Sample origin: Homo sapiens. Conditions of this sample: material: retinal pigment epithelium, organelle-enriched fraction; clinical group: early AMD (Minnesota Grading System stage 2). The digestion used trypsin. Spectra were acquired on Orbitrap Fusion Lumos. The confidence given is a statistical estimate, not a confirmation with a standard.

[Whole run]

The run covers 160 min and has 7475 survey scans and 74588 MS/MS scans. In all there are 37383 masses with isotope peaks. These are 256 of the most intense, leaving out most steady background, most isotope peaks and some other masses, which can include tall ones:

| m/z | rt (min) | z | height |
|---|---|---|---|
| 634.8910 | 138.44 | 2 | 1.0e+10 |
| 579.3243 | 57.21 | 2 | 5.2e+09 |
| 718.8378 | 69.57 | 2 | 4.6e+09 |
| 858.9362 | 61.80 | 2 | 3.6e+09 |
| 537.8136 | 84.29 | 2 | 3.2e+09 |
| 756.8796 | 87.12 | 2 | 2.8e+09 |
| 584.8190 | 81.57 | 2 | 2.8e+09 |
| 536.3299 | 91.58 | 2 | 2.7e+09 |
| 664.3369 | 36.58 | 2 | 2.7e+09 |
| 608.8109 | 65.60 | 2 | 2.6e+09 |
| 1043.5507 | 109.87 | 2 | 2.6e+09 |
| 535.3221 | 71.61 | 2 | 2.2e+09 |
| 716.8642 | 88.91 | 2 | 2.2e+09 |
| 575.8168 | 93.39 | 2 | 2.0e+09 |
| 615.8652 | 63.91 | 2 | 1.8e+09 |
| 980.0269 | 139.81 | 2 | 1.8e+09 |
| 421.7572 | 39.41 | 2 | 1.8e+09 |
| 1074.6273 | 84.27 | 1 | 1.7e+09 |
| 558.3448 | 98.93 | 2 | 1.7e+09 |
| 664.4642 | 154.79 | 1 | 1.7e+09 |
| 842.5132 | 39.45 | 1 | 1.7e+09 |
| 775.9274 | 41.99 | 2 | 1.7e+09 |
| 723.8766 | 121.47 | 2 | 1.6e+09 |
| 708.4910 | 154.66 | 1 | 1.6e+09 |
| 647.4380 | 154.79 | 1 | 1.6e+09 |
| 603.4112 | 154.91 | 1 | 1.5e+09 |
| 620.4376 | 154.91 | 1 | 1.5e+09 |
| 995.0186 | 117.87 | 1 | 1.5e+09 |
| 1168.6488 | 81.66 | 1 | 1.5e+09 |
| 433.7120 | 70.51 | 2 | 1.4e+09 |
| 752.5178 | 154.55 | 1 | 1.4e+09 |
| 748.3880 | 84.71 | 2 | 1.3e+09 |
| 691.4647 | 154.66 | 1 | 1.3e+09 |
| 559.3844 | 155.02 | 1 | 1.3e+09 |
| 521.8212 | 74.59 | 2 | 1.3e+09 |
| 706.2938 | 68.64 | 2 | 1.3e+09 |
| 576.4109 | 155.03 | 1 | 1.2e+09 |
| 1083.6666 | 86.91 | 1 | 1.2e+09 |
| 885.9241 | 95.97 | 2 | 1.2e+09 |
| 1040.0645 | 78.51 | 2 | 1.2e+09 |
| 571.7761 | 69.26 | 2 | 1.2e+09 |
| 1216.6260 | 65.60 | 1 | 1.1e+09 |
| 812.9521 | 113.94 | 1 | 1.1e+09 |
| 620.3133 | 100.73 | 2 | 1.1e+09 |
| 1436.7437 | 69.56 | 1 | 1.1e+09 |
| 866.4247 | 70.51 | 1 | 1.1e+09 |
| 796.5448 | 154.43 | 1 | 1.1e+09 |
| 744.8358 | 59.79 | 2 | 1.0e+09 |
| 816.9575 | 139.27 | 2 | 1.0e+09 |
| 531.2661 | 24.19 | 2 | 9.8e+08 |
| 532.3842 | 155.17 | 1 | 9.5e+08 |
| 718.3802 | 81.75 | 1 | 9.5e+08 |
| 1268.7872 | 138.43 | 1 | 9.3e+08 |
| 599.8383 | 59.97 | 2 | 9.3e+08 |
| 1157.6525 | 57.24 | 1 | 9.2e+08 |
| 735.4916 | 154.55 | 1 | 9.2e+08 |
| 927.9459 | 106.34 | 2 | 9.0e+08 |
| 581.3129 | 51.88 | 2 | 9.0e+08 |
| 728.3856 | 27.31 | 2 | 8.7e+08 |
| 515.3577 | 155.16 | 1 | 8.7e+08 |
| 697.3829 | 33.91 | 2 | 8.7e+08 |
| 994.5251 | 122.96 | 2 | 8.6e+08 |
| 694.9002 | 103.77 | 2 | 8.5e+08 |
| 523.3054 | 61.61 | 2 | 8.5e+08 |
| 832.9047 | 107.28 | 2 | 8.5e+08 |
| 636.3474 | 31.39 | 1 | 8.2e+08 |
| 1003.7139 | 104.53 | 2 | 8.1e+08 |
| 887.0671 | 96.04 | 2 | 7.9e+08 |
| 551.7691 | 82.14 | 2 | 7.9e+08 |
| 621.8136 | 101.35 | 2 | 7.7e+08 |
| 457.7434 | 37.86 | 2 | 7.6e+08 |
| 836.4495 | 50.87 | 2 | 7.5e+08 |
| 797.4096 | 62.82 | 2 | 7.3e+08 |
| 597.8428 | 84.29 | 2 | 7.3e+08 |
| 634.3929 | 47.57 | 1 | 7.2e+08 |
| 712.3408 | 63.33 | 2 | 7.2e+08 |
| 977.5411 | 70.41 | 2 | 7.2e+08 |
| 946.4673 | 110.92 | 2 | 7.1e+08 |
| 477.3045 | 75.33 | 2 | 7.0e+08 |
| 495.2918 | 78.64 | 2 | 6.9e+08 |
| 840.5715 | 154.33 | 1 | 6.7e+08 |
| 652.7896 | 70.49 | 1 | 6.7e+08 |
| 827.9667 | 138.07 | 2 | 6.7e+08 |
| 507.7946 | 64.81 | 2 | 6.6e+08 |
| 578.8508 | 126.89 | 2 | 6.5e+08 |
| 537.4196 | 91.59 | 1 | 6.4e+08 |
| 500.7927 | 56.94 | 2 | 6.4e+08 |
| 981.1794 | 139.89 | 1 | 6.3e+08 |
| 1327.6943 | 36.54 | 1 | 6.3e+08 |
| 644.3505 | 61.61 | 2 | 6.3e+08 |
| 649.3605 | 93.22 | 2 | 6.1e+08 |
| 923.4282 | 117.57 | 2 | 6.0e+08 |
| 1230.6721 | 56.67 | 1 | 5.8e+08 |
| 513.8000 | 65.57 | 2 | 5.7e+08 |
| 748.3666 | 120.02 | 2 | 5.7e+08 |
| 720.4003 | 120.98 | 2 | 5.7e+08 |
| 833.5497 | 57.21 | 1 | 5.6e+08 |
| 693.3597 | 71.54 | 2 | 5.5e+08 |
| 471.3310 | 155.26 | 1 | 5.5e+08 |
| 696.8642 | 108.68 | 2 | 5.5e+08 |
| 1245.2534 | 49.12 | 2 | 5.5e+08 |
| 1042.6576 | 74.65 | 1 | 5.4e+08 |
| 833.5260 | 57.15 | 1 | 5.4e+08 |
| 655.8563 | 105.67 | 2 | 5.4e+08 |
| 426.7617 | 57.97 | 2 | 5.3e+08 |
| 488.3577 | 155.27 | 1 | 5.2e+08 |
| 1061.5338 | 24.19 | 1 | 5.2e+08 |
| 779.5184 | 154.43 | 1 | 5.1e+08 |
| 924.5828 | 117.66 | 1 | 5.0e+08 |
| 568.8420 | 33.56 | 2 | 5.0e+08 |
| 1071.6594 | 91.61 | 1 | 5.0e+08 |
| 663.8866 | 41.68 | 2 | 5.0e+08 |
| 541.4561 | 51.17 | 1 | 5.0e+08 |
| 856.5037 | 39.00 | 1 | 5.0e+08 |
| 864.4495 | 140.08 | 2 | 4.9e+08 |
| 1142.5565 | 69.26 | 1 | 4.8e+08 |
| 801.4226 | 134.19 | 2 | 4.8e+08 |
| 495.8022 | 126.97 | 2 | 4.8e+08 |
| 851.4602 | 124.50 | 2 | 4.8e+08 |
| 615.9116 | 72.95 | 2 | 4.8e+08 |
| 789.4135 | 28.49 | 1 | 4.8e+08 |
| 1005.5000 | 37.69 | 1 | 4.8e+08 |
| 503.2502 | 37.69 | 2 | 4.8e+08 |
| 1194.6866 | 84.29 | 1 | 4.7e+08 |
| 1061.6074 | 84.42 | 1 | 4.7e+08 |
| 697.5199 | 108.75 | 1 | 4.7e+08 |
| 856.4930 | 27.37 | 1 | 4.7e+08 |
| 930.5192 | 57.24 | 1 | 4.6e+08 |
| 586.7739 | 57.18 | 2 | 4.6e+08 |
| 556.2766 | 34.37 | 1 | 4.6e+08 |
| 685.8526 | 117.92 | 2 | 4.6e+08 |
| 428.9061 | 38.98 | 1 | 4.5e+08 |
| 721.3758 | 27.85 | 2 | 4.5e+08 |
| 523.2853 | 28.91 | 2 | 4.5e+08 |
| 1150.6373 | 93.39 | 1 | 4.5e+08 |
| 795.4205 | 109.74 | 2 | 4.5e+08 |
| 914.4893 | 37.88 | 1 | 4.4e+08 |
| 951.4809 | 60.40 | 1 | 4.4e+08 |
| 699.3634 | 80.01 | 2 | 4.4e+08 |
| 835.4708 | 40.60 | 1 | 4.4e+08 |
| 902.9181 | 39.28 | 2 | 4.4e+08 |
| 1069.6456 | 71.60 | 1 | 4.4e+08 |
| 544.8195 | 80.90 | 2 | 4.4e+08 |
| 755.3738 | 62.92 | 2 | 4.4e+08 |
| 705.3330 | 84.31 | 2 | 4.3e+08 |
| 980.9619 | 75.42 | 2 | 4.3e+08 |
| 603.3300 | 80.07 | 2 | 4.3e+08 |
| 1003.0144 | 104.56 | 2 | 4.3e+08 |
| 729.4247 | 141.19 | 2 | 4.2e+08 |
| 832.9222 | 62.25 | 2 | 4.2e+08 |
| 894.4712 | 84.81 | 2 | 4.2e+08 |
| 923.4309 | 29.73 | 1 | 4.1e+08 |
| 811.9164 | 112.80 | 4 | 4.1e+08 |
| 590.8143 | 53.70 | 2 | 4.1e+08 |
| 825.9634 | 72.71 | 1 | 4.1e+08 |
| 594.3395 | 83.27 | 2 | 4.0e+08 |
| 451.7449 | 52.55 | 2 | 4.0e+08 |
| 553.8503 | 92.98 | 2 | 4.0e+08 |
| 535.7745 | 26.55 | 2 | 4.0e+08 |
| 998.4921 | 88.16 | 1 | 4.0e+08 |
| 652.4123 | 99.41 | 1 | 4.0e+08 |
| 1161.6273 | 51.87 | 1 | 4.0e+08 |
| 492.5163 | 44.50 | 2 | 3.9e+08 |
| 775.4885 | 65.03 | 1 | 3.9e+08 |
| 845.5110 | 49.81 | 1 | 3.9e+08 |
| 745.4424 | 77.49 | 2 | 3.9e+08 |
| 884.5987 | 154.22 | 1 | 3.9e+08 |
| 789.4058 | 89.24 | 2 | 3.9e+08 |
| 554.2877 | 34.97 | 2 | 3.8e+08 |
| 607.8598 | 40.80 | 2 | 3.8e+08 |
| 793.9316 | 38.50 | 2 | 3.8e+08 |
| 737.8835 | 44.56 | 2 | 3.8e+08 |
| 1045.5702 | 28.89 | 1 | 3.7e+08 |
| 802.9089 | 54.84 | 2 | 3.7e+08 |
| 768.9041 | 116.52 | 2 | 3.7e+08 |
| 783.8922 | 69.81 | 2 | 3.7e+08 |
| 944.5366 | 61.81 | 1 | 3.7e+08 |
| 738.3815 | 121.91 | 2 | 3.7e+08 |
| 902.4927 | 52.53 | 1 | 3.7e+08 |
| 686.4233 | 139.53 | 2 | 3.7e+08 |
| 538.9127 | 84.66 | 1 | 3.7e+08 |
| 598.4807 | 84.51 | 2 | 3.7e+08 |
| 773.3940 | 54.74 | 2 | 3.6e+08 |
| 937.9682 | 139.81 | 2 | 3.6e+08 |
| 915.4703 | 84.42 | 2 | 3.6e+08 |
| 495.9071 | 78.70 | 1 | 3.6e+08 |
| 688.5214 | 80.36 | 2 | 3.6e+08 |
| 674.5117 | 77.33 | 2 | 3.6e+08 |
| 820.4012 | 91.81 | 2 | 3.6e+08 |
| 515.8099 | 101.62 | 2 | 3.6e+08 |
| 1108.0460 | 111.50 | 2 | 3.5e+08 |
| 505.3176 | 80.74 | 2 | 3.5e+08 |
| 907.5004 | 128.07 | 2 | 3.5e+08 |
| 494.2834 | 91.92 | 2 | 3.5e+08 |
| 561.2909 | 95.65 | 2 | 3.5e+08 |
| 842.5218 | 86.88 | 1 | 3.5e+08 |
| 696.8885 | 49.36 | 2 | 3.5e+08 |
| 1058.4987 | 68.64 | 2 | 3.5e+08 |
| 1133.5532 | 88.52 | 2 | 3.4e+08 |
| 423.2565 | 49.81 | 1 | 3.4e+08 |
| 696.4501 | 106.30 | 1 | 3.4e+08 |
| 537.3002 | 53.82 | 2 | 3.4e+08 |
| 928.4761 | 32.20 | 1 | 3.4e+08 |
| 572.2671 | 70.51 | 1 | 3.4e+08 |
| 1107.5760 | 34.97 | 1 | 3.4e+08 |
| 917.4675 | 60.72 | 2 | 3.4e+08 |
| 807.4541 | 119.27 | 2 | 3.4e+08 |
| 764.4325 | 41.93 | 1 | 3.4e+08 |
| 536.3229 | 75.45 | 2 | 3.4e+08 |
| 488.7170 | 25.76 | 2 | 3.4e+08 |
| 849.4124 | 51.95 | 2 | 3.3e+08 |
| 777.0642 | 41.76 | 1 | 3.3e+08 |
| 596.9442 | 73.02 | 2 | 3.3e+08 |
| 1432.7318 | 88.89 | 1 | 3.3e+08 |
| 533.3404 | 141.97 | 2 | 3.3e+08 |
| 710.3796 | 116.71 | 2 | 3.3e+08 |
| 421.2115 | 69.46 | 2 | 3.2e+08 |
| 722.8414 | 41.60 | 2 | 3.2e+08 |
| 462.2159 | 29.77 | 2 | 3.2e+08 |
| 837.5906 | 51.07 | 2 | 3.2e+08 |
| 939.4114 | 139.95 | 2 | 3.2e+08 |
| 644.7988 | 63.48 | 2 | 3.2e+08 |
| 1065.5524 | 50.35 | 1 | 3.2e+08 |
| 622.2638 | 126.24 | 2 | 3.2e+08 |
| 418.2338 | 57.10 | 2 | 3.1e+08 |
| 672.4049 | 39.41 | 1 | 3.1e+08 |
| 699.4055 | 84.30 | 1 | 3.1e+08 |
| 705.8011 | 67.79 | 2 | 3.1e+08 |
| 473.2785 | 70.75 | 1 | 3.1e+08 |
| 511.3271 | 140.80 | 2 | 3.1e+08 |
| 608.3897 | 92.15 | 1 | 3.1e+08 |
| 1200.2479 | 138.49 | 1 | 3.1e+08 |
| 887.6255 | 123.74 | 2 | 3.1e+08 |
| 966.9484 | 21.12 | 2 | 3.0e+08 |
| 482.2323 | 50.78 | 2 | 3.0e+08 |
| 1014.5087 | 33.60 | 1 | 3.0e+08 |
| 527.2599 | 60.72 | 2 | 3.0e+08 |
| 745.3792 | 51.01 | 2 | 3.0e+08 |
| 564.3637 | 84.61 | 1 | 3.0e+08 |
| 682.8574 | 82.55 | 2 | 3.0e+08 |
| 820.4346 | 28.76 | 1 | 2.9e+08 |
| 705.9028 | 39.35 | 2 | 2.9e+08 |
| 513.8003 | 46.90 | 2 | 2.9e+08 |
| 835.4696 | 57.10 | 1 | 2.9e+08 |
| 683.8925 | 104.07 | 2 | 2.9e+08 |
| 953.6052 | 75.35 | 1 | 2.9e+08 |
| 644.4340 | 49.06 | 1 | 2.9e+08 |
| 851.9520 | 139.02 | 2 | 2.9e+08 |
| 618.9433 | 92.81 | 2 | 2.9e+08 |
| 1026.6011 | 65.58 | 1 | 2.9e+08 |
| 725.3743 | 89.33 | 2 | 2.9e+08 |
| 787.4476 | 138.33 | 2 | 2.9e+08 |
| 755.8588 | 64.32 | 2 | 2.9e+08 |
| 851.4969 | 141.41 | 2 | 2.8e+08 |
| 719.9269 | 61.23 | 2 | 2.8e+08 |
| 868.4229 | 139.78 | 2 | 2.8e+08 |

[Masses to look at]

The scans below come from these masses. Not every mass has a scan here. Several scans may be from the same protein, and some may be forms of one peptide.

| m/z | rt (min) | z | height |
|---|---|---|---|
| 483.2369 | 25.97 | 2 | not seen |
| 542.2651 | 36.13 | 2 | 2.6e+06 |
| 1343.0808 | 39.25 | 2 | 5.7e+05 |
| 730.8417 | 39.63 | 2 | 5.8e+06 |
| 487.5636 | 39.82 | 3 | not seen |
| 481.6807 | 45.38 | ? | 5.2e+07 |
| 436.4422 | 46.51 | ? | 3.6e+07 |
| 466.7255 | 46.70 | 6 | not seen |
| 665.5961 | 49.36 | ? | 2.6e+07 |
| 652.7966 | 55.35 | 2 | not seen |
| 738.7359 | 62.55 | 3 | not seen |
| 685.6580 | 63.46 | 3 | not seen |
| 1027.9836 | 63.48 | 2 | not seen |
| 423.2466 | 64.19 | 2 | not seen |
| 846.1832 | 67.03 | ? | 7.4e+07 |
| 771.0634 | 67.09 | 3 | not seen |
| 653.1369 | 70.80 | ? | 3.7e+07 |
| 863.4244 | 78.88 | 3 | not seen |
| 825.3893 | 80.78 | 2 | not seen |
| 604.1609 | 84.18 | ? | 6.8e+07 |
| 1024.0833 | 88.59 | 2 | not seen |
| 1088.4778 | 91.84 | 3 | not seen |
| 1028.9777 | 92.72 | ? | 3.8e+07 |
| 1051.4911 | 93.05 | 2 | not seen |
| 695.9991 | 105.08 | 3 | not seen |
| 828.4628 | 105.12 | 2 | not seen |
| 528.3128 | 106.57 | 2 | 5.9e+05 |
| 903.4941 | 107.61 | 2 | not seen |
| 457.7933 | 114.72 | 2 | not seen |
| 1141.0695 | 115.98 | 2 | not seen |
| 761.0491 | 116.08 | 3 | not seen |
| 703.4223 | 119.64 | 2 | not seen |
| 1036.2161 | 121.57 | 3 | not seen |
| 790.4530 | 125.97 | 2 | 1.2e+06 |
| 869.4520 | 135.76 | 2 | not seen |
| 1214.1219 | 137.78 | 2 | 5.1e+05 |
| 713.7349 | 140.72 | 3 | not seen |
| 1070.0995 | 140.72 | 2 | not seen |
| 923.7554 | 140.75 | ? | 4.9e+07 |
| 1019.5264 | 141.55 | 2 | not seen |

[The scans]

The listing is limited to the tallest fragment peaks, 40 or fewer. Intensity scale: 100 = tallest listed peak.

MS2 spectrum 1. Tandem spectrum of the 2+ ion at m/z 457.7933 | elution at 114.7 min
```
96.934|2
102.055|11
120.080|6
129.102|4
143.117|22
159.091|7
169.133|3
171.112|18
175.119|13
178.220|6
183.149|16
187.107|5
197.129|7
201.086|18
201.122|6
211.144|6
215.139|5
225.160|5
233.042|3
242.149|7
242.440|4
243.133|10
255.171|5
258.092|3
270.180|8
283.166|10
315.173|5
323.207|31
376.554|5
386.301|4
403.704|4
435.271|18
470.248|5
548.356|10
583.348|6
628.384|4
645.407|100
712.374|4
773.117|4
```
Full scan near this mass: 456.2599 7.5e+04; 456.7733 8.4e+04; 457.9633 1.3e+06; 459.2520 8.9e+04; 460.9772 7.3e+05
Putative peptide: GLVPILFR
Match probability: 99%
From: Mitochondrial nicotinamide adenine dinucleotide transporter SLC25A51 (SLC25A51, Q9H1U9) (or a close relative)
Identified fragments: 120.080 Imm-F, 143.117 a2, 169.133 internal-VP-CO, 171.112 b2, 175.119 y1, 183.149 internal-PI-CO, 197.129 internal-VP, 211.144 internal-PI, 270.180 b3, 323.207 y5²⁺, 435.271 y3, 548.356 y4, 628.384 y5-NH3, 645.407 y5

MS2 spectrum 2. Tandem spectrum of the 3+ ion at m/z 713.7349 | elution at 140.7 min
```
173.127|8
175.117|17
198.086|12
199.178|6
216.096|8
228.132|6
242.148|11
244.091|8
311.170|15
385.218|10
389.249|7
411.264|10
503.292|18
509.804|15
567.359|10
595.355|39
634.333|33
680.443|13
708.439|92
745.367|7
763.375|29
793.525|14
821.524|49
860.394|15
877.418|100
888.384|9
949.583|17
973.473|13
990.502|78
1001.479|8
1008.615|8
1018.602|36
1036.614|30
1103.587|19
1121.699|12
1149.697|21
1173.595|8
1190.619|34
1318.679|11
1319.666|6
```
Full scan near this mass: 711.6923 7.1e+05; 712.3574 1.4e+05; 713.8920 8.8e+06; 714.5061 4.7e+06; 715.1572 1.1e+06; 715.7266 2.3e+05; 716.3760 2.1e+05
Putative peptide: IRDPILLQSLLNEMNTLR
Match probability: 99%
From: Bestrophin-1 (BEST1, O76090)
Identified fragments: 175.117 y1, 198.086 internal-QS-H2O, 216.096 internal-QS, 228.132 internal-LN, 242.148 internal-LQ, 244.091 internal-NE, 385.218 b3, 389.249 y3, 411.264 b7²⁺, 503.292 y4, 509.804 b9-H2O²⁺, 567.359 a5, 595.355 b5, 634.333 y5, 680.443 a6, 708.439 b6, 745.367 y6-H2O, 763.375 y6, 793.525 a7, 821.524 b7, 860.394 y7-NH3, 877.418 y7, 949.583 b8, 973.473 y8-NH3, 990.502 y8, 1008.615 a9, 1018.602 b9-H2O, 1036.614 b9, 1103.587 y9, 1121.699 a10, 1149.697 b10, 1173.595 y10-NH3, 1190.619 y10, 1318.679 y11

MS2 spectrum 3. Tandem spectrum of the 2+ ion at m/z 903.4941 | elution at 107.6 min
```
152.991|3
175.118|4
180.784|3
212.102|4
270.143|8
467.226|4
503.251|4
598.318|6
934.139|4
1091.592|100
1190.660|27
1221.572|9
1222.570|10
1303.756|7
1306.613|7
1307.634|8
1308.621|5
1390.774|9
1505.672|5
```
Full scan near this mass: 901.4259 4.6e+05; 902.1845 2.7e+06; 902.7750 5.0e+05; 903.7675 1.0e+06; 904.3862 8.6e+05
Putative peptide: SSIQSIVPALEIANAHR
Match probability: 90%
From: 60 kDa heat shock protein, mitochondrial (HSPD1, P10809)
Identified fragments: 175.118 y1, 270.143 b3-H2O, 598.318 b6-H2O, 1091.592 y10, 1190.660 y11, 1390.774 y13

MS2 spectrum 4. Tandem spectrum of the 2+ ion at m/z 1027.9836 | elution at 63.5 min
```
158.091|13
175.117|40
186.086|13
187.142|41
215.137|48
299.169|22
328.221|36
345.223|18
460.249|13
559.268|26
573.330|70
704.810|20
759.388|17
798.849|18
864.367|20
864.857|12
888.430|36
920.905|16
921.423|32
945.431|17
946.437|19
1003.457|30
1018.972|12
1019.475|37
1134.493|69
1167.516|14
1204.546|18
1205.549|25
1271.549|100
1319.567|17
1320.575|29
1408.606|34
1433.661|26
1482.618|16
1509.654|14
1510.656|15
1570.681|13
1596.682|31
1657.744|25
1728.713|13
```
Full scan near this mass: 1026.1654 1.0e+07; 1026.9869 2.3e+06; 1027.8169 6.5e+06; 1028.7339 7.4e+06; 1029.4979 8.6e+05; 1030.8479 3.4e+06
Putative peptide: TIIMSTHHMDEADLLGDR
Match probability: 99%
From: Retinal-specific phospholipid-transporting ATPase ABCA4 (ABCA4, P78363)
Identified fragments: 158.091 y1-NH3, 175.117 y1, 187.142 a2, 215.137 b2, 328.221 b3, 460.249 y4, 573.330 y5, 704.810 y12²⁺, 759.388 y7, 798.849 y14²⁺, 864.367 y15²⁺, 888.430 y8, 920.905 y16²⁺, 1003.457 y9, 1018.972 precursor-H2O²⁺, 1019.475 precursor-NH3²⁺, 1134.493 y10, 1167.516 b10, 1271.549 y11, 1408.606 y12, 1482.618 b13, 1509.654 y13, 1510.656 y13+i, 1596.682 y14
Looks chimeric with: NALVSHLDGTTPVC(cam)EDIGR, 2+, precursor 1027.50. Ions: 186.086 b2, 299.169 b3, 345.223 y3, 945.431 y8, 1204.546 y11, 1319.567 y12

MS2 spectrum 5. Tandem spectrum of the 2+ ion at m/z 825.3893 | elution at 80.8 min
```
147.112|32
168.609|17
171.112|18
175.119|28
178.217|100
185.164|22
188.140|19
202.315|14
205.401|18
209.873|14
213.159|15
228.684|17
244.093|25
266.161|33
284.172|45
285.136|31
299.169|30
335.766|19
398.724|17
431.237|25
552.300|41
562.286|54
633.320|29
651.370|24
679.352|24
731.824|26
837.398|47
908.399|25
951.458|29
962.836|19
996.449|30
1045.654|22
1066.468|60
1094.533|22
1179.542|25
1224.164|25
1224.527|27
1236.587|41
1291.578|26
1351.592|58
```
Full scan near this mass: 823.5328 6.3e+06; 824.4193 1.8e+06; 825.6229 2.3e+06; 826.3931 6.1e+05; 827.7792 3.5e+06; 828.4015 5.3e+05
Putative peptide: LGQN(deam)GLDNGFAMFHK
Match probability: 90%
From: Peroxisomal acyl-coenzyme A oxidase 3 (ACOX3, O15254)
Identified fragments: 147.112 y1, 171.112 b2, 244.093 internal-QN(deam), 266.161 y2-H2O, 284.172 y2, 299.169 b3, 431.237 y3, 562.286 y4, 633.320 y5, 731.824 y13-NH3²⁺, 837.398 y7, 951.458 y8, 1066.468 y9, 1179.542 y10, 1236.587 y11, 1351.592 y12

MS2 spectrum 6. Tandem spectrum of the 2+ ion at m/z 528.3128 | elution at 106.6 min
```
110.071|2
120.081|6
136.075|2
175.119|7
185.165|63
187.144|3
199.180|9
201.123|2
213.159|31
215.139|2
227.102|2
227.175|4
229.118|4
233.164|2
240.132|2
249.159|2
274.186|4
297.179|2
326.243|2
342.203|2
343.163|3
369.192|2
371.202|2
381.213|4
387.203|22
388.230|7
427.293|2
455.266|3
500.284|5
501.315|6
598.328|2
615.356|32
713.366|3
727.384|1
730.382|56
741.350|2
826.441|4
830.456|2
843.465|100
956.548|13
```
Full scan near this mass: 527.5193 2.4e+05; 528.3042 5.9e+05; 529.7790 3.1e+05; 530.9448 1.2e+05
Putative peptide: VLLDNLNVR
Match probability: 99%
From: Dolichyl-diphosphooligosaccharide--protein glycosyltransferase 48 kDa subunit (DDOST, P39656)
Identified fragments: 175.119 y1, 185.165 a2, 199.180 internal-LL-CO, 201.123 internal-LD-CO, 213.159 b2, 227.175 internal-LL, 229.118 internal-LD, 274.186 y2, 326.243 b3, 342.203 internal-LLD, 343.163 internal-LDN, 371.202 y3-NH3, 388.230 y3, 501.315 y4, 598.328 y5-NH3, 615.356 y5, 730.382 y6, 826.441 y7-NH3, 843.465 y7, 956.548 y8

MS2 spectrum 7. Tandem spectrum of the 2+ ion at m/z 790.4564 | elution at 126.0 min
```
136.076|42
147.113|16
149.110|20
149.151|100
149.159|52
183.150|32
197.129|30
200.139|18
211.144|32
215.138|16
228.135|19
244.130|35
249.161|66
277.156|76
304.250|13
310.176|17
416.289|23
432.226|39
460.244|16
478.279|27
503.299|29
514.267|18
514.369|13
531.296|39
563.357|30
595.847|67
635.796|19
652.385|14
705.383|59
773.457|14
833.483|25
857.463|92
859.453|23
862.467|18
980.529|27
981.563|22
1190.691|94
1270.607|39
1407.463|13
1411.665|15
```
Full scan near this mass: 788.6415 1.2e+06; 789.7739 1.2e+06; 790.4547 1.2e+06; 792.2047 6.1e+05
Putative peptide: LYLPLFKPSVSTSK
Match probability: 90%
From: Electrogenic aspartate/glutamate antiporter SLC25A13, mitochondrial (SLC25A13, Q9UJS0)
Identified fragments: 136.076 Imm-Y, 147.113 y1, 249.161 a2, 277.156 b2, 478.279 b8-NH3²⁺, 595.847 y11²⁺, 652.385 y12²⁺, 705.383 y7, 833.483 y8, 980.529 y9, 1190.691 y11

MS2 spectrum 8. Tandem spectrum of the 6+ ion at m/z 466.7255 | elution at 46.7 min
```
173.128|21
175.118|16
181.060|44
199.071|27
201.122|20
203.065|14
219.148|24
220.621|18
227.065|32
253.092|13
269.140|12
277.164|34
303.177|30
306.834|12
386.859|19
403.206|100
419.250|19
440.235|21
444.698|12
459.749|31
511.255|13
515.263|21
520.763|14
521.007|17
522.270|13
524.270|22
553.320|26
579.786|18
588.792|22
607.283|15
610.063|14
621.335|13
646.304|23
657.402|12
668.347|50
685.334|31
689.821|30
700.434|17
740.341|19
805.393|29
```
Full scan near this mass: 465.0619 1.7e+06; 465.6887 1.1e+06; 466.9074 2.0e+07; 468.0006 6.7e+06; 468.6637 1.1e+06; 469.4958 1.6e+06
Putative peptide: EDDSIRPFKVETSDEEIHDLHQR
Match probability: 99%
From: Epoxide hydrolase 1 (EPHX1, P07099)
Identified fragments: 173.128 internal-SI-CO, 175.118 y1, 201.122 internal-SI, 203.065 internal-DS, 220.621 y3²⁺, 227.065 b2-H2O, 253.092 internal-HD, 269.140 y6³⁺, 277.164 y4²⁺, 303.177 y2, 306.834 y7³⁺, 403.206 y6²⁺, 440.235 y3, 459.749 y7²⁺, 515.263 y8-H2O²⁺, 524.270 y8²⁺, 553.320 y4, 579.786 y9-H2O²⁺, 588.792 y9²⁺, 646.304 y10²⁺, 668.347 y5, 689.821 y11²⁺, 740.341 y12²⁺

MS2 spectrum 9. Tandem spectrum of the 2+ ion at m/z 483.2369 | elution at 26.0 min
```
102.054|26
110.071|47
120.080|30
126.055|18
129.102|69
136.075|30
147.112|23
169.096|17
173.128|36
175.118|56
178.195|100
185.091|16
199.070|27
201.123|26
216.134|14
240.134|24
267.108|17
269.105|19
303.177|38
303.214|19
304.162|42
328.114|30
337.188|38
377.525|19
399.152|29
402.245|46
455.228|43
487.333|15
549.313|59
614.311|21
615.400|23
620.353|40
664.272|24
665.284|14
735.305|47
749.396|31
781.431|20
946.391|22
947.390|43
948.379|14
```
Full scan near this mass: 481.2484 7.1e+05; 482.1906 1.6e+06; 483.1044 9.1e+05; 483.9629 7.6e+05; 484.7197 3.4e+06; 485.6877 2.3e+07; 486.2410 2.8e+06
Putative peptide: ESEAFVQR
Match probability: 99%
From: Mitochondrial import inner membrane translocase subunit Tim29 (TIMM29, Q9BSF4)
Identified fragments: 102.054 a1, 120.080 Imm-F, 175.118 y1, 199.070 b2-H2O, 303.177 y2, 328.114 b3-H2O, 399.152 b4-H2O, 402.245 y3, 549.313 y4, 620.353 y5, 749.396 y6

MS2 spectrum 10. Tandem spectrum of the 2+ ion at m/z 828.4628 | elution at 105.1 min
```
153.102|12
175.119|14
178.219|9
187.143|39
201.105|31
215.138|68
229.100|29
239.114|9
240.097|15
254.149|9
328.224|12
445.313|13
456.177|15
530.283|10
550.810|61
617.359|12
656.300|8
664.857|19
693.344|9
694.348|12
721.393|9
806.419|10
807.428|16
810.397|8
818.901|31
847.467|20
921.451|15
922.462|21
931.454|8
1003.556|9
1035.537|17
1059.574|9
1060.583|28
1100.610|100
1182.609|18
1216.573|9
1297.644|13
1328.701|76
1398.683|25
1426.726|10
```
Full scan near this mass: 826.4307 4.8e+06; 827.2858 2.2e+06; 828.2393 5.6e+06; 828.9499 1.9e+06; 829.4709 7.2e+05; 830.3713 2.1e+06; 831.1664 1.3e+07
Putative peptide: TLLPMPGVMVGDIGKK
Match probability: 90%
From: Peroxisomal acyl-coenzyme A oxidase 3 (ACOX3, O15254)
Identified fragments: 187.143 a2, 201.105 internal-PM-CO, 215.138 b2, 229.100 internal-PM, 254.149 internal-PGV, 328.224 b3, 445.313 y4, 550.810 y11²⁺, 617.359 y6, 664.857 y13²⁺, 721.393 y14²⁺, 847.467 y8, 1003.556 y10, 1100.610 y11, 1328.701 y13

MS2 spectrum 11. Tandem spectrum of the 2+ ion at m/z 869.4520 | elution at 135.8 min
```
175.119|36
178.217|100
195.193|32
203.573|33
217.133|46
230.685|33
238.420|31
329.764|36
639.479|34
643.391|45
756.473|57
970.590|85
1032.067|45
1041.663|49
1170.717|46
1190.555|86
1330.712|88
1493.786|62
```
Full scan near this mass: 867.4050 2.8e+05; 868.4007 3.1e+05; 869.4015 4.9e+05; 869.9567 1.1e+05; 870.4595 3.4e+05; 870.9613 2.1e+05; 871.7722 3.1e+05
Putative peptide: FPYC(cam)EATLLQQLVR
Match probability: 90%
From: Ankyrin repeat and MYND domain-containing protein 2 (ANKMY2, Q8IV38)
Identified fragments: 175.119 y1, 217.133 a2, 643.391 y5, 756.473 y6, 970.590 y8, 1330.712 y11, 1493.786 y12

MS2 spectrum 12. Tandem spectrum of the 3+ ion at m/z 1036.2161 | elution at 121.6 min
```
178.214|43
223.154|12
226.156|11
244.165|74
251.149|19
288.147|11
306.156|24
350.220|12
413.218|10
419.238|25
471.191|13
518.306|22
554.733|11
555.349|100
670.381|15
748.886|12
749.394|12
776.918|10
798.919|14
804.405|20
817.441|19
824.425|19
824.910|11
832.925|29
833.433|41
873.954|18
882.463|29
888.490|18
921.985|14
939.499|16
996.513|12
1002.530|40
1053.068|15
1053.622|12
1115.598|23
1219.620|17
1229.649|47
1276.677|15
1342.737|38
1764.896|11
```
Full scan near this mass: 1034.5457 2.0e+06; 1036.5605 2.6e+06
Putative peptide: APHLVGPHLGLETGN(deam)GGGVINLNAFDPTLPK
Match probability: 60%
From: Oxaloacetate tautomerase FAHD2A, mitochondrial (FAHD2A, Q96GK7) (or a close relative), if the peptide is right
Identified fragments: 223.154 internal-HL-CO, 226.156 y2-H2O, 244.165 y2, 251.149 internal-HL, 288.147 b3-H2O, 306.156 b3, 350.220 internal-HLV, 419.238 b4, 518.306 b5, 555.349 y5, 670.381 y6, 817.441 y7, 824.425 b18-H2O²⁺, 824.910 b18-NH3²⁺, 833.433 b18²⁺, 873.954 b19-H2O²⁺, 888.490 y8, 939.499 b20²⁺, 996.513 b21²⁺, 1002.530 y9, 1053.068 b22²⁺, 1115.598 y10, 1229.649 y11, 1342.737 y12, 1764.896 b19

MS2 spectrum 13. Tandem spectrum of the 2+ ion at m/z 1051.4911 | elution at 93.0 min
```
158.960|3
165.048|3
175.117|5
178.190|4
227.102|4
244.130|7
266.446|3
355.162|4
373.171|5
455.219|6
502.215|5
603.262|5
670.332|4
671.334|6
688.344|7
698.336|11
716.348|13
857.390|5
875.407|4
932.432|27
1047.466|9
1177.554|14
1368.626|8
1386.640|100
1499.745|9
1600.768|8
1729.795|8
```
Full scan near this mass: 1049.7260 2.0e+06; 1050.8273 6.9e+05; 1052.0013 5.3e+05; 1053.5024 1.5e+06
Putative peptide: DKEETLPLEDGWWGP(ox)GTR
Match probability: 40%
Alternatives: DKEETLPLEDGWW(ox)GPGTR (15%); DKEETLPLEDGW(ox)WGPGTR (15%)
From: Epoxide hydrolase 1 (EPHX1, P07099), if the peptide is right
Identified fragments, assuming the first: 175.117 y1, 227.102 b2-NH3, 244.130 b2, 355.162 b3-H2O, 373.171 b3, 502.215 b4, 603.262 b5, 671.334 y6-H2O, 688.344 a6, 698.336 b6-H2O, 716.348 b6, 857.390 y7-H2O, 875.407 y7, 932.432 y8, 1047.466 y9, 1368.626 y12-H2O, 1386.640 y12, 1499.745 y13, 1600.768 y14, 1729.795 y15

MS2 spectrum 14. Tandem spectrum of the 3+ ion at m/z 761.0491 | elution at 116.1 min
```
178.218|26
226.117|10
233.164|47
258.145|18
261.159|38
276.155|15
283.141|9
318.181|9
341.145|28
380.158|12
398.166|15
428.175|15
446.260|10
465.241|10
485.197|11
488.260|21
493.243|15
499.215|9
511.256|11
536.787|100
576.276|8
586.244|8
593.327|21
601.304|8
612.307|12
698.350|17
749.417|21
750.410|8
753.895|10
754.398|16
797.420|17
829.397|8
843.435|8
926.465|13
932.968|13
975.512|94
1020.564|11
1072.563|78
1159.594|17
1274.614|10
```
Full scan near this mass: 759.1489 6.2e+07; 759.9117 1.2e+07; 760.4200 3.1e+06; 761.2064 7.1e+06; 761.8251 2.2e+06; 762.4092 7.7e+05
Putative peptide: IFYSITGPGADSPPEGVFAVEK
Match probability: 99%
From: Cadherin-3 (CDH3, P22223)
Identified fragments: 226.117 internal-PGA, 233.164 a2, 258.145 y2-H2O, 261.159 b2, 276.155 y2, 283.141 internal-GPGA, 318.181 internal-VFA, 341.145 internal-PGAD, 428.175 internal-PGADS, 446.260 y4, 488.260 y9²⁺, 493.243 b4-H2O, 511.256 b4, 536.787 y10²⁺, 593.327 y5, 749.417 y7, 829.397 y17²⁺, 975.512 y9, 1072.563 y10, 1159.594 y11, 1274.614 y12

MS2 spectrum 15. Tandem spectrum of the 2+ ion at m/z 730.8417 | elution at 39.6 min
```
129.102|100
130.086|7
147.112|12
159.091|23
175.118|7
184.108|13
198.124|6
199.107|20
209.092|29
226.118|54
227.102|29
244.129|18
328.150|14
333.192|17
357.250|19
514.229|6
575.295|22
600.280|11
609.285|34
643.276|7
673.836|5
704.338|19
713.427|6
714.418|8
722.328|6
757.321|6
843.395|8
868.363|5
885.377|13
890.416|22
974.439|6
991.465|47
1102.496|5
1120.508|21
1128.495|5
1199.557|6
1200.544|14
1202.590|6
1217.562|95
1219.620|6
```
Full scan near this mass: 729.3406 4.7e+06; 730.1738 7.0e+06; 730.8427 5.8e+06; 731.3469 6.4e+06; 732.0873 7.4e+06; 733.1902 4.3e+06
Putative peptide: DKPETWENQWK
Match probability: 99%
From: Methylsterol monooxygenase 1 (MSMO1, Q15800)
Identified fragments: 129.102 y1-H2O, 130.086 y1-NH3, 147.112 y1, 159.091 Imm-W, 226.118 b2-H2O, 227.102 b2-NH3, 244.129 b2, 328.150 internal-PET, 333.192 y2, 514.229 internal-PETW, 575.295 y4, 600.280 y9-H2O²⁺, 609.285 y9²⁺, 643.276 internal-PETWE, 704.338 y5, 722.328 precursor-NH3²⁺, 757.321 internal-PETWEN, 890.416 y6, 974.439 y7-NH3, 991.465 y7, 1102.496 y8-H2O, 1120.508 y8, 1128.495 b9, 1199.557 y9-H2O, 1200.544 y9-NH3, 1217.562 y9

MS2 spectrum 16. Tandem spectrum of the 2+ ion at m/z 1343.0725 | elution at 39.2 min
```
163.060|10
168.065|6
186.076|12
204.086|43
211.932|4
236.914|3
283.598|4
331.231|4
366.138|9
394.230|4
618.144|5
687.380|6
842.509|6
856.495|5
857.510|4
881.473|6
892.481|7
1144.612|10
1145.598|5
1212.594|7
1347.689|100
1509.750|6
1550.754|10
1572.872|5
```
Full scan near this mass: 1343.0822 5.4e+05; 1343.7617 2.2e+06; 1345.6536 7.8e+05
Putative peptide: unidentified

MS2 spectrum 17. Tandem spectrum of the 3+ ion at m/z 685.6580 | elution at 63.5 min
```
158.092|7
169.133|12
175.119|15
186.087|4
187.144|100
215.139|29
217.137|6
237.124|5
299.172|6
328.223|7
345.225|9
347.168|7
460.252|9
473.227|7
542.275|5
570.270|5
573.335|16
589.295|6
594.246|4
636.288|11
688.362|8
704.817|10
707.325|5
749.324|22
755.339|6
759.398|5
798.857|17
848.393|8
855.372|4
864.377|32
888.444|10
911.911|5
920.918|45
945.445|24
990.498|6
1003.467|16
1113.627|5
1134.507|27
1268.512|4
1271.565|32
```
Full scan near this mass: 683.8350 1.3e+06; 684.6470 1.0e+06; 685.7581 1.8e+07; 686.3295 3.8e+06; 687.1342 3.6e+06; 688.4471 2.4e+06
Same neutral mass as scan 4, in a different charge state and at about the same time. Recurring here: scan 4's y8, y9, y10, y11, y12²⁺, y14²⁺, y15²⁺ and y16²⁺.
Putative peptide: TIIMSTHHMDEADLLGDR
Match probability: 99%
From: Retinal-specific phospholipid-transporting ATPase ABCA4 (ABCA4, P78363)
Identified fragments: 158.092 y1-NH3, 175.119 y1, 187.144 a2, 215.139 b2, 328.223 b3, 347.168 y3, 460.252 y4, 573.335 y5, 636.288 y11²⁺, 688.362 y6, 704.817 y12²⁺, 755.339 y13²⁺, 759.398 y7, 798.857 y14²⁺, 855.372 y15-H2O²⁺, 864.377 y15²⁺, 888.444 y8, 911.911 y16-H2O²⁺, 920.918 y16²⁺, 1003.467 y9, 1134.507 y10, 1271.565 y11
Looks chimeric with: NALVSHLDGTTPVC(cam)EDIGR, 3+, precursor 685.34. Ions: 186.087 b2, 299.172 b3, 345.225 y3, 589.295 y5, 749.324 y6, 848.393 y7, 945.445 y8

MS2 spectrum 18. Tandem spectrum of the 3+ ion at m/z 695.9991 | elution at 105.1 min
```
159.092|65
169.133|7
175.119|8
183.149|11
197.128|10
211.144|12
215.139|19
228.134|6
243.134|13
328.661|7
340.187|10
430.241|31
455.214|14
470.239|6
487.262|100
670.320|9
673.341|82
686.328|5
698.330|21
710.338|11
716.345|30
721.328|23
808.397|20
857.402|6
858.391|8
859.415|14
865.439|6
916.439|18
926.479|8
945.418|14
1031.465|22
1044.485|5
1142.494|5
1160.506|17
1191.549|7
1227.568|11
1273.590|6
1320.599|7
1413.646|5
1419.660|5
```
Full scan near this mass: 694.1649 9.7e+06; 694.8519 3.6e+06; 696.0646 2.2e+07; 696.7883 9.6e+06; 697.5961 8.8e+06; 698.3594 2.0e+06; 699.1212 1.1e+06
Putative peptide: DKEETLPLEDGWWGPGTR
Match probability: 99%
From: Epoxide hydrolase 1 (EPHX1, P07099)
Identified fragments: 159.092 Imm-W, 175.119 y1, 183.149 internal-LP-CO, 197.128 internal-TL-H2O, 211.144 internal-LP, 215.139 internal-TL, 243.134 internal-LE, 328.661 y6-NH3²⁺, 340.187 internal-PLE, 430.241 y4, 455.214 internal-PLED, 470.239 y5-NH3, 487.262 y5, 673.341 y6, 698.330 b6-H2O, 716.345 b6, 857.402 y15²⁺, 859.415 y7, 916.439 y8, 926.479 b8, 1031.465 y9, 1142.494 y10-H2O, 1160.506 y10, 1227.568 b11, 1273.590 y11, 1413.646 b12

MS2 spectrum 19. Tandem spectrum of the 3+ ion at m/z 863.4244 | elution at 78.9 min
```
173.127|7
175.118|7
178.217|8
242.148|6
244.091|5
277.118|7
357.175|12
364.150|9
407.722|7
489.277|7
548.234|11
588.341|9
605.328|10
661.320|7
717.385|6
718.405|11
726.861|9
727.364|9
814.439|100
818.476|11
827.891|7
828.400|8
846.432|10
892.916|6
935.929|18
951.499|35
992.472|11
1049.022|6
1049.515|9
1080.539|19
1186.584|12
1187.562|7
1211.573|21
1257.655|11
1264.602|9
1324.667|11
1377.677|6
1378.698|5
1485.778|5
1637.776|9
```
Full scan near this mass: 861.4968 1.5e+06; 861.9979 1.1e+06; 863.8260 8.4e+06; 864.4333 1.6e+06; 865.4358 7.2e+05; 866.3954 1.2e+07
Putative peptide: KSFELLSESDGALMEHPEVSQVR
Match probability: 99%
From: Bestrophin-1 (BEST1, O76090)
Identified fragments: 175.118 y1, 242.148 internal-GAL, 244.091 internal-DGA, 277.118 internal-FE, 357.175 internal-DGAL, 364.150 internal-SFE, 407.722 y7²⁺, 489.277 y4, 588.341 y5, 605.328 b5, 717.385 y6, 718.405 b6, 726.861 y13²⁺, 727.364 y13²⁺+i, 814.439 y7, 827.891 y15²⁺, 828.400 y15²⁺+i, 935.929 y17²⁺, 951.499 y8, 992.472 y18²⁺, 1049.022 y19²⁺, 1049.515 y19²⁺+i, 1080.539 y9, 1211.573 y10, 1264.602 b12, 1324.667 y11, 1377.677 b13, 1637.776 b15

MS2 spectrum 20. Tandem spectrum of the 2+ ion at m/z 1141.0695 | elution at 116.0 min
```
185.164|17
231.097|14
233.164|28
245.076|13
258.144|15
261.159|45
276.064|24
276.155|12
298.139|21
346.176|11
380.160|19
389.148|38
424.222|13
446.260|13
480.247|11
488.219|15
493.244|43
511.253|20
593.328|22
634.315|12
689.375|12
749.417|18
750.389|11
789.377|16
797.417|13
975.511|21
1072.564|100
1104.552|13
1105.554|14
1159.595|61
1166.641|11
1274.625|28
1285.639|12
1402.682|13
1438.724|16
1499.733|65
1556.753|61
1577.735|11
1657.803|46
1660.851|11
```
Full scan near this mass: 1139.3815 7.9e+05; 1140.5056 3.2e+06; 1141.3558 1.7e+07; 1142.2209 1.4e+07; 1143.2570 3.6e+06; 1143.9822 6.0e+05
Same neutral mass as scan 14, in a different charge state and at about the same time. Recurring here: scan 14's y2, y4, y5, y7, y9, y10, y11 and y12.
Putative peptide: IFYSITGPGADSPPEGVFAVEK
Match probability: 99%
From: Cadherin-3 (CDH3, P22223)
Identified fragments: 233.164 a2, 258.144 y2-H2O, 261.159 b2, 276.155 y2, 424.222 b3, 446.260 y4, 480.247 internal-PPEGV, 493.244 b4-H2O, 511.253 b4, 593.328 y5, 749.417 y7, 975.511 y9, 1072.564 y10, 1159.595 y11, 1274.625 y12, 1402.682 y14, 1499.733 y15, 1556.753 y16, 1657.803 y17

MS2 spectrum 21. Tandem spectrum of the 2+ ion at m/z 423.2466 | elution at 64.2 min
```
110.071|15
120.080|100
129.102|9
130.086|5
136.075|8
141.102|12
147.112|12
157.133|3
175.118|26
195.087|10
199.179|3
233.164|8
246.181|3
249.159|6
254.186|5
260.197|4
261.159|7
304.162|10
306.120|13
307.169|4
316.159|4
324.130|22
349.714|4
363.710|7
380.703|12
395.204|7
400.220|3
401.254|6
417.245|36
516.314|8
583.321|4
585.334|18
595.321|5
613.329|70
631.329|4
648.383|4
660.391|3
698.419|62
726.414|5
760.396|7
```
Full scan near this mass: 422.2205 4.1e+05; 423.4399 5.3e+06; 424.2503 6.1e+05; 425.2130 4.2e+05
Putative peptide: FLS(-h2o)VLER
Match probability: 90%
From: Epoxide hydrolase 1 (EPHX1, P07099)
Identified fragments: 120.080 Imm-F, 175.118 y1, 233.164 a2, 261.159 b2, 304.162 y2, 349.714 y6²⁺, 400.220 y3-NH3, 417.245 y3, 516.314 y4, 585.334 y5, 698.419 y6

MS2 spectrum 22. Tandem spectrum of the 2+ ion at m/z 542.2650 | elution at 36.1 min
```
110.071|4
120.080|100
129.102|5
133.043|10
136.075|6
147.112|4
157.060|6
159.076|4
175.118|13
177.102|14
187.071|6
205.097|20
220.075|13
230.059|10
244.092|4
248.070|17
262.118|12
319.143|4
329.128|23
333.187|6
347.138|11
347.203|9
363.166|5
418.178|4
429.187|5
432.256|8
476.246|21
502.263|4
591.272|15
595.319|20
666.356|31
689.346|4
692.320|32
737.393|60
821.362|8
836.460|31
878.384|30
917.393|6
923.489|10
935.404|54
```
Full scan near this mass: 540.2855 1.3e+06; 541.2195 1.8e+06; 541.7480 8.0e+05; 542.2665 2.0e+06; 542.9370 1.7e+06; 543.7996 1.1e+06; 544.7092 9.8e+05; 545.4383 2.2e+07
Putative peptide: C(cam)SVAAYVSAR
Match probability: 99%
From: Insulin receptor (INSR, P06213)
Identified fragments: 133.043 a1, 136.075 Imm-Y, 159.076 internal-SA, 175.118 y1, 220.075 a2, 230.059 b2-H2O, 248.070 b2, 319.143 a3, 329.128 b3-H2O, 333.187 y3, 347.138 b3, 418.178 b4, 432.256 y4, 595.319 y5, 666.356 y6, 737.393 y7, 836.460 y8, 923.489 y9

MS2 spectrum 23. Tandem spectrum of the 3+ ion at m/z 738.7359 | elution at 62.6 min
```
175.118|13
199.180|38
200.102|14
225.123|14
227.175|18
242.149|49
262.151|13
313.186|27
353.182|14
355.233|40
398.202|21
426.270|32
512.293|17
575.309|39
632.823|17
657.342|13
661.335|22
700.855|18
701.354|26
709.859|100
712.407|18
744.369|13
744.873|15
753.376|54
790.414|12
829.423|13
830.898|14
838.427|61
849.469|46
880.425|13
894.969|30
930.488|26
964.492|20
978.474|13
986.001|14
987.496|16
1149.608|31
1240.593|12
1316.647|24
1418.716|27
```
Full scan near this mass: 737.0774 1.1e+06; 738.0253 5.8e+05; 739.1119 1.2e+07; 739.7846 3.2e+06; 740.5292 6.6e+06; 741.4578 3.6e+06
Putative peptide: no reliable match

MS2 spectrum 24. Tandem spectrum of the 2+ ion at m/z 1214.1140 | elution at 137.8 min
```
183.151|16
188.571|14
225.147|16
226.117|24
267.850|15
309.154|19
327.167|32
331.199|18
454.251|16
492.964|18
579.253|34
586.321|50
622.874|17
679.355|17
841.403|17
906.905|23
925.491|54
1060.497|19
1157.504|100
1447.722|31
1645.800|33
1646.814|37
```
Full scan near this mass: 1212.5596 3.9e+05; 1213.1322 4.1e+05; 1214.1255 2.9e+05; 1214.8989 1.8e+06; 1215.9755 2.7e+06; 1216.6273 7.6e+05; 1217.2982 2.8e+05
Putative peptide: SAPQTPLSPTPMFFPLEPSAPSK
Match probability: 60%
From: Bestrophin-1 (BEST1, O76090), if the peptide is right
Identified fragments: 309.154 internal-PQT-H2O, 327.167 internal-PQT, 331.199 y3, 586.321 y6, 925.491 y9, 1447.722 y13, 1645.800 y15, 1646.814 y15+i

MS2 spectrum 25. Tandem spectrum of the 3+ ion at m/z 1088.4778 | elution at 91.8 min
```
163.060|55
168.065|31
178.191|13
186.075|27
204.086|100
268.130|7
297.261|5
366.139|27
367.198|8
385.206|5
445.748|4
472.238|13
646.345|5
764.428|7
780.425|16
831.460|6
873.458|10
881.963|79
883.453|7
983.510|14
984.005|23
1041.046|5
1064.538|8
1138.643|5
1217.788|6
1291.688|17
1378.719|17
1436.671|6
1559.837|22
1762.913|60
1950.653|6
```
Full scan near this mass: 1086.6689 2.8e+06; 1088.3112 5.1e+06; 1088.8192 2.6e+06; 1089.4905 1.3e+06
Putative peptide: TPSVSPN(HexNAc2Hex8)ITQLFQK as its M+1 isotope
Match probability: 90%
From: Retinal-specific phospholipid-transporting ATPase ABCA4 (ABCA4, P78363)
Identified fragments: 168.065 ox HexNAc-2H2O, 186.075 ox HexNAc-H2O, 204.086 ox HexNAc, 268.130 b3-H2O, 366.139 ox HexHexNAc, 367.198 b4-H2O, 385.206 b4, 472.238 b5, 646.345 y5-NH3, 764.428 y6, 780.425 Y0²⁺, 881.963 Y1²⁺, 983.510 Y2²⁺, 984.005 Y2²⁺+i, 1064.538 Y3²⁺, 1559.837 Y0, 1762.913 Y1

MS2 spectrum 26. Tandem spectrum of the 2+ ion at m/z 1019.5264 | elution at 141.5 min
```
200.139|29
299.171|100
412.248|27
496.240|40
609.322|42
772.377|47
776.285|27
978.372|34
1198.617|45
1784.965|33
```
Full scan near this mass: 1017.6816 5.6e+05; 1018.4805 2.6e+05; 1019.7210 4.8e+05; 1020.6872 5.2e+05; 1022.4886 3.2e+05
Putative peptide: ALNIAEDLGQIQYIFSDK
Match probability: 85%
From: Phospholipid-transporting ATPase VB (ATP10B, O94823) (or a close relative)
Identified fragments: 299.171 b3, 412.248 b4, 496.240 y4, 609.322 y5, 772.377 y6, 1198.617 y10

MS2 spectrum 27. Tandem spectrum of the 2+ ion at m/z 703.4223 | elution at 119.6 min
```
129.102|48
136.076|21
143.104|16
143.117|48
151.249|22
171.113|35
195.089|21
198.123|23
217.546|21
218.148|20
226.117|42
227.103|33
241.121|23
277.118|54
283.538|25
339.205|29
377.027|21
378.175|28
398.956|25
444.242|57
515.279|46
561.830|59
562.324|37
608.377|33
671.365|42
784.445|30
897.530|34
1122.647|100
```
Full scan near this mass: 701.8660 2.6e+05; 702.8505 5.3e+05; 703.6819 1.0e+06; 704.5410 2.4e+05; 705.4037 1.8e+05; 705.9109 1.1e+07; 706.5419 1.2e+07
Putative peptide: GLIPQLIGVAPEKA
Match probability: 50%
Alternatives: GLLPQLLGVAPEKA (50%)
From: Electrogenic aspartate/glutamate antiporter SLC25A13, mitochondrial (SLC25A13, Q9UJS0) (or a close relative)
Identified fragments, assuming the first: 143.117 a2, 171.113 b2, 198.123 internal-PQ-CO, 218.148 y2, 226.117 internal-PQ, 227.103 internal-PE, 444.242 y4, 515.279 y5, 561.830 y11²⁺, 671.365 y7, 784.445 y8, 897.530 y9, 1122.647 y11

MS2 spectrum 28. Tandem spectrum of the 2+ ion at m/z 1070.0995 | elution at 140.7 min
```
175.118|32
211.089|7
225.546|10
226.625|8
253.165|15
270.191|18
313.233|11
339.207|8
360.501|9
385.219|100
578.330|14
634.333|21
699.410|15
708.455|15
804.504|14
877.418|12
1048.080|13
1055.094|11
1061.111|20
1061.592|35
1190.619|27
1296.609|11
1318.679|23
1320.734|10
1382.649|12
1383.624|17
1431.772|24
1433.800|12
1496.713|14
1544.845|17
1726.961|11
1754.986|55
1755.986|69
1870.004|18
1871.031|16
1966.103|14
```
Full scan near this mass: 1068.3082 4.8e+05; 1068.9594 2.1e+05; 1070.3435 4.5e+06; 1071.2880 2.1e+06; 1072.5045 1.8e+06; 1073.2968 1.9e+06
Same neutral mass as scan 2, in a different charge state and at about the same time. Recurring here: that scan's b3, y1, y5, y7, y10 and y11.
Putative peptide: IRDPILLQSLLNEMNTLR
Match probability: 99%
From: Bestrophin-1 (BEST1, O76090)
Identified fragments: 175.118 y1, 253.165 b2-NH3, 270.191 b2, 385.219 b3, 578.330 b5-NH3, 634.333 y5, 804.504 b7-NH3, 877.418 y7, 1061.592 precursor-NH3²⁺, 1190.619 y10, 1318.679 y11, 1431.772 y12, 1544.845 y13, 1754.986 y15, 1755.986 y15+i, 1870.004 y16

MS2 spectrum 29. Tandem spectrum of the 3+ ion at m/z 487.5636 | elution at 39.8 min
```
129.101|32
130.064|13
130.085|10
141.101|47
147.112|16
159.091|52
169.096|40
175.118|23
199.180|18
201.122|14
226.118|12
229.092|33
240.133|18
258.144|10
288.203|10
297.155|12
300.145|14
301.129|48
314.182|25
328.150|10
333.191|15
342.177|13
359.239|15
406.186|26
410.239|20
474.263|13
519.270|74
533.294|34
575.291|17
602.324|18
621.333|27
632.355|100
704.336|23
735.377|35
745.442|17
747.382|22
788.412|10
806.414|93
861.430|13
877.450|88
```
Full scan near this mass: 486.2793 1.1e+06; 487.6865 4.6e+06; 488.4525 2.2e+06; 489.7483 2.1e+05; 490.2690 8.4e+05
Same neutral mass as scan 15, at another charge and at about the same time. Recurring here: that scan's y1, y2, y4 and y5.
Putative peptide: DKPETWENQWK
Match probability: 90%
From: Methylsterol monooxygenase 1 (MSMO1, Q15800)
Identified fragments: 129.101 y1-H2O, 130.085 y1-NH3, 147.112 y1, 159.091 Imm-W, 226.118 b2-H2O, 333.191 y2, 575.291 y4, 704.336 y5

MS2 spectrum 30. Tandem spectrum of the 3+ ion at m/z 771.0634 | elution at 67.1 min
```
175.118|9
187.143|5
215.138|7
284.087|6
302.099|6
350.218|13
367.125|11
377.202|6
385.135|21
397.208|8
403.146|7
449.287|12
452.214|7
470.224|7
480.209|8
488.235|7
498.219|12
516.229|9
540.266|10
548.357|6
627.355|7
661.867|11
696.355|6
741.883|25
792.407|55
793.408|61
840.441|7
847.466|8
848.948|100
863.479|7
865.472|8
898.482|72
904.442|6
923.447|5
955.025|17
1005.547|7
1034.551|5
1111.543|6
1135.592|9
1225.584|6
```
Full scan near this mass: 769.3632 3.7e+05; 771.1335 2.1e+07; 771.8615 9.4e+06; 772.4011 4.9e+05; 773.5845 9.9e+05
Putative peptide: EGDTLVLTC(cam)AVTGNPRPNQIR
Match probability: 90%
From: Cell adhesion molecule 4 (CADM4, Q8NFZ8)
Identified fragments: 175.118 y1, 187.143 internal-TL-CO, 215.138 internal-TL, 284.087 b3-H2O, 302.099 b3, 385.135 b4-H2O, 403.146 b4, 488.235 a5, 498.219 b5-H2O, 516.229 b5, 627.355 y5, 661.867 y12²⁺, 741.883 y13²⁺, 792.407 y14²⁺, 840.441 y15-NH3²⁺, 848.948 y15²⁺, 863.479 y7-NH3, 898.482 y16²⁺, 955.025 y17²⁺, 1005.547 y18²⁺, 1034.551 y9-NH3, 1135.592 y10-NH3
Looks chimeric with: VIHVVTSEMDNYEPGVYTEK, 3+, precursor 770.70. Ions: 350.218 b3, 377.202 y3, 449.287 b4, 540.266 y4, 548.357 b5, 696.355 y6, 793.408 y7, 865.472 b8, 1111.543 b10, 1225.584 b11

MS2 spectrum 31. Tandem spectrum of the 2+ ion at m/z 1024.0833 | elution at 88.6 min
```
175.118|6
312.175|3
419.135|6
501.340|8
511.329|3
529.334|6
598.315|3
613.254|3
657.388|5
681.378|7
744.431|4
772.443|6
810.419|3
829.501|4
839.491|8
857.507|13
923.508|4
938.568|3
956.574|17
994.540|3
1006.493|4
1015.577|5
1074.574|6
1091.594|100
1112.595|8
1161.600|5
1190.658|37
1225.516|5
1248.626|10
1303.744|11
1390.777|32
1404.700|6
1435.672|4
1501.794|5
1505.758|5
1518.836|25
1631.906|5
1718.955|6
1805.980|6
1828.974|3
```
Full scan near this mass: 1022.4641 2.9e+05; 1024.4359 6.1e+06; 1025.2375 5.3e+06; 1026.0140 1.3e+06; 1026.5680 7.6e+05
Relative to scan 3, this peptide measures about 241.18 Da heavier. The peaks in common include that scan's y1, y10, y11 and y13.
Putative peptide: KISSIQSIVPALEIANAHR
Match probability: 99%
From: 60 kDa heat shock protein, mitochondrial (HSPD1, P10809)
Identified fragments: 175.118 y1, 312.175 y2, 501.340 a5, 529.334 b5, 657.388 b6, 681.378 y6, 810.419 y7, 839.491 b8-H2O, 857.507 b8, 923.508 y8, 938.568 b9-H2O, 956.574 b9, 994.540 y9, 1015.577 precursor-NH3²⁺, 1074.574 y10-NH3, 1091.594 y10, 1190.658 y11, 1303.744 y12, 1390.777 y13, 1518.836 y14, 1631.906 y15, 1718.955 y16, 1805.980 y17
Looks chimeric with: QFC(cam)LQNAQHDPLLTGVSSSTNPFRPQK, 3+, precursor 1024.18. Ions: 772.443 y6, 1161.600 y10, 1248.626 y11, 1505.758 y14

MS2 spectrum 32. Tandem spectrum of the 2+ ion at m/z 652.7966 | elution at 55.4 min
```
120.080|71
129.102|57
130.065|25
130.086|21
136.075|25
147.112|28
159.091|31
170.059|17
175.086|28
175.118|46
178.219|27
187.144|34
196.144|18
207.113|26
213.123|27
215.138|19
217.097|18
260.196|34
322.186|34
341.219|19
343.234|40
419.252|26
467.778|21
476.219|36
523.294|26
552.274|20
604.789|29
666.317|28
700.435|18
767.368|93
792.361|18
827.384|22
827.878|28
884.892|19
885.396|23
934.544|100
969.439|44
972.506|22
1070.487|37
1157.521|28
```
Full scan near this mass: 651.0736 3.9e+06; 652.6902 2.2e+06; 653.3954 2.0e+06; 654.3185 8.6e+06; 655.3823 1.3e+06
Putative peptide: FSTW(ox)TNTEFR
Match probability: 90%
From: Epoxide hydrolase 1 (EPHX1, P07099)
Identified fragments: 120.080 Imm-F, 159.091 Imm-W, 175.118 y1, 207.113 a2, 217.097 b2-H2O, 322.186 y2, 476.219 y7-H2O²⁺, 552.274 y4, 666.317 y5, 767.368 y6, 969.439 y7, 1070.487 y8, 1157.521 y9

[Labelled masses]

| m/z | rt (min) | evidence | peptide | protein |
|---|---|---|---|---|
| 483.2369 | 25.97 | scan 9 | ESEAFVQR | TIMM29 |
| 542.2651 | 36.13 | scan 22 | C(cam)SVAAYVSAR | INSR |
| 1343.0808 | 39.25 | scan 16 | unknown | - |
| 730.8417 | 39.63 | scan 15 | DKPETWENQWK | MSMO1 |
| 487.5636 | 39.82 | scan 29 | DKPETWENQWK | MSMO1 |
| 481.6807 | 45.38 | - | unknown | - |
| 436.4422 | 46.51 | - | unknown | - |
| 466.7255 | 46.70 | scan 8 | EDDSIRPFKVETSDEEIHDLHQR | EPHX1 |
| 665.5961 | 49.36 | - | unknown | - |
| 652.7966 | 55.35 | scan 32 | FSTW(ox)TNTEFR | EPHX1 |
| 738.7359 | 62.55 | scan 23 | unknown | - |
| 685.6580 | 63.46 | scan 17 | TIIMSTHHMDEADLLGDR | ABCA4 |
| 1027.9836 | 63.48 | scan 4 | TIIMSTHHMDEADLLGDR | ABCA4 |
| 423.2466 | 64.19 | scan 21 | FLS(-h2o)VLER | EPHX1 |
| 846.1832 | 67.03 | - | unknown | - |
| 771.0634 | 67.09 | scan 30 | EGDTLVLTC(cam)AVTGNPRPNQIR | CADM4 |
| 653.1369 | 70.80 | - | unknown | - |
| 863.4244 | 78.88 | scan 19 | KSFELLSESDGALMEHPEVSQVR | BEST1 |
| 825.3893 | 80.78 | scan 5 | LGQN(deam)GLDNGFAMFHK | ACOX3 |
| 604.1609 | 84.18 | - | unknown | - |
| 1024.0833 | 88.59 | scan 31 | KISSIQSIVPALEIANAHR | HSPD1 |
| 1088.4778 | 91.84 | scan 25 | TPSVSPN(HexNAc2Hex8)ITQLFQK as its M+1 isotope | ABCA4 |
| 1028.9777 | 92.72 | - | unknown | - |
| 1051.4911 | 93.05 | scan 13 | DKEETLPLEDGWWGP(ox)GTR (only a guess) | EPHX1, if the peptide is right |
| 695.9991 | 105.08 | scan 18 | DKEETLPLEDGWWGPGTR | EPHX1 |
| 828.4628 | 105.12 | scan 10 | TLLPMPGVMVGDIGKK | ACOX3 |
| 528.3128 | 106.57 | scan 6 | VLLDNLNVR | DDOST |
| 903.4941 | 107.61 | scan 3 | SSIQSIVPALEIANAHR | HSPD1 |
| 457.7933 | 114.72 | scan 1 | GLVPILFR | SLC25A51 (or a close relative) |
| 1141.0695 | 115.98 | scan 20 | IFYSITGPGADSPPEGVFAVEK | CDH3 |
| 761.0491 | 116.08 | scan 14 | IFYSITGPGADSPPEGVFAVEK | CDH3 |
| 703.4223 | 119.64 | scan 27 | GLIPQLIGVAPEKA (I or L uncertain) | SLC25A13 (or a close relative) |
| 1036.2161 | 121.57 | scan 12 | APHLVGPHLGLETGN(deam)GGGVINLNAFDPTLPK (uncertain) | FAHD2A (or a close relative), if the peptide is right |
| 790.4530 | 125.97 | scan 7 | LYLPLFKPSVSTSK | SLC25A13 |
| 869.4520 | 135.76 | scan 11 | FPYC(cam)EATLLQQLVR | ANKMY2 |
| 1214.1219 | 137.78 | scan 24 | SAPQTPLSPTPMFFPLEPSAPSK (uncertain) | BEST1, if the peptide is right |
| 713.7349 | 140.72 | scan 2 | IRDPILLQSLLNEMNTLR | BEST1 |
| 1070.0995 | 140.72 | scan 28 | IRDPILLQSLLNEMNTLR | BEST1 |
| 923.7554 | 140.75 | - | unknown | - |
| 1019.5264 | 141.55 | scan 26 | ALNIAEDLGQIQYIFSDK | ATP10B (or a close relative) |

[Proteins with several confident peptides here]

- Scans 2, 19 and 28: 2 peptides of Bestrophin-1 (BEST1, O76090). These scans cover residues 201-218 and 511-533 of its 585 residues. Scan 24 may belong here too.
- Scans 3 and 31: 2 peptides of 60 kDa heat shock protein, mitochondrial (HSPD1, P10809). These scans cover residues 250-268 of its 573 residues.
- Scans 4, 17 and 25: 2 peptides of Retinal-specific phospholipid-transporting ATPase ABCA4 (ABCA4, P78363). These scans cover residues 1112-1129 and 1463-1476 of its 2273 residues.
- Scans 5 and 10: 2 peptides of Peroxisomal acyl-coenzyme A oxidase 3 (ACOX3, O15254). These scans cover residues 235-265 of its 700 residues.
- Scans 7 and 27: 2 peptides of Electrogenic aspartate/glutamate antiporter SLC25A13, mitochondrial (SLC25A13, Q9UJS0). These scans cover residues 393-406 and 656-669 of its 675 residues. 1 of the peptides could also come from a close relative.
- Scans 8, 18, 21 and 32: 4 peptides of Epoxide hydrolase 1 (EPHX1, P07099). These scans cover residues 22-39, 44-66, 329-338 and 448-454 of its 455 residues. Scan 13 may belong here too.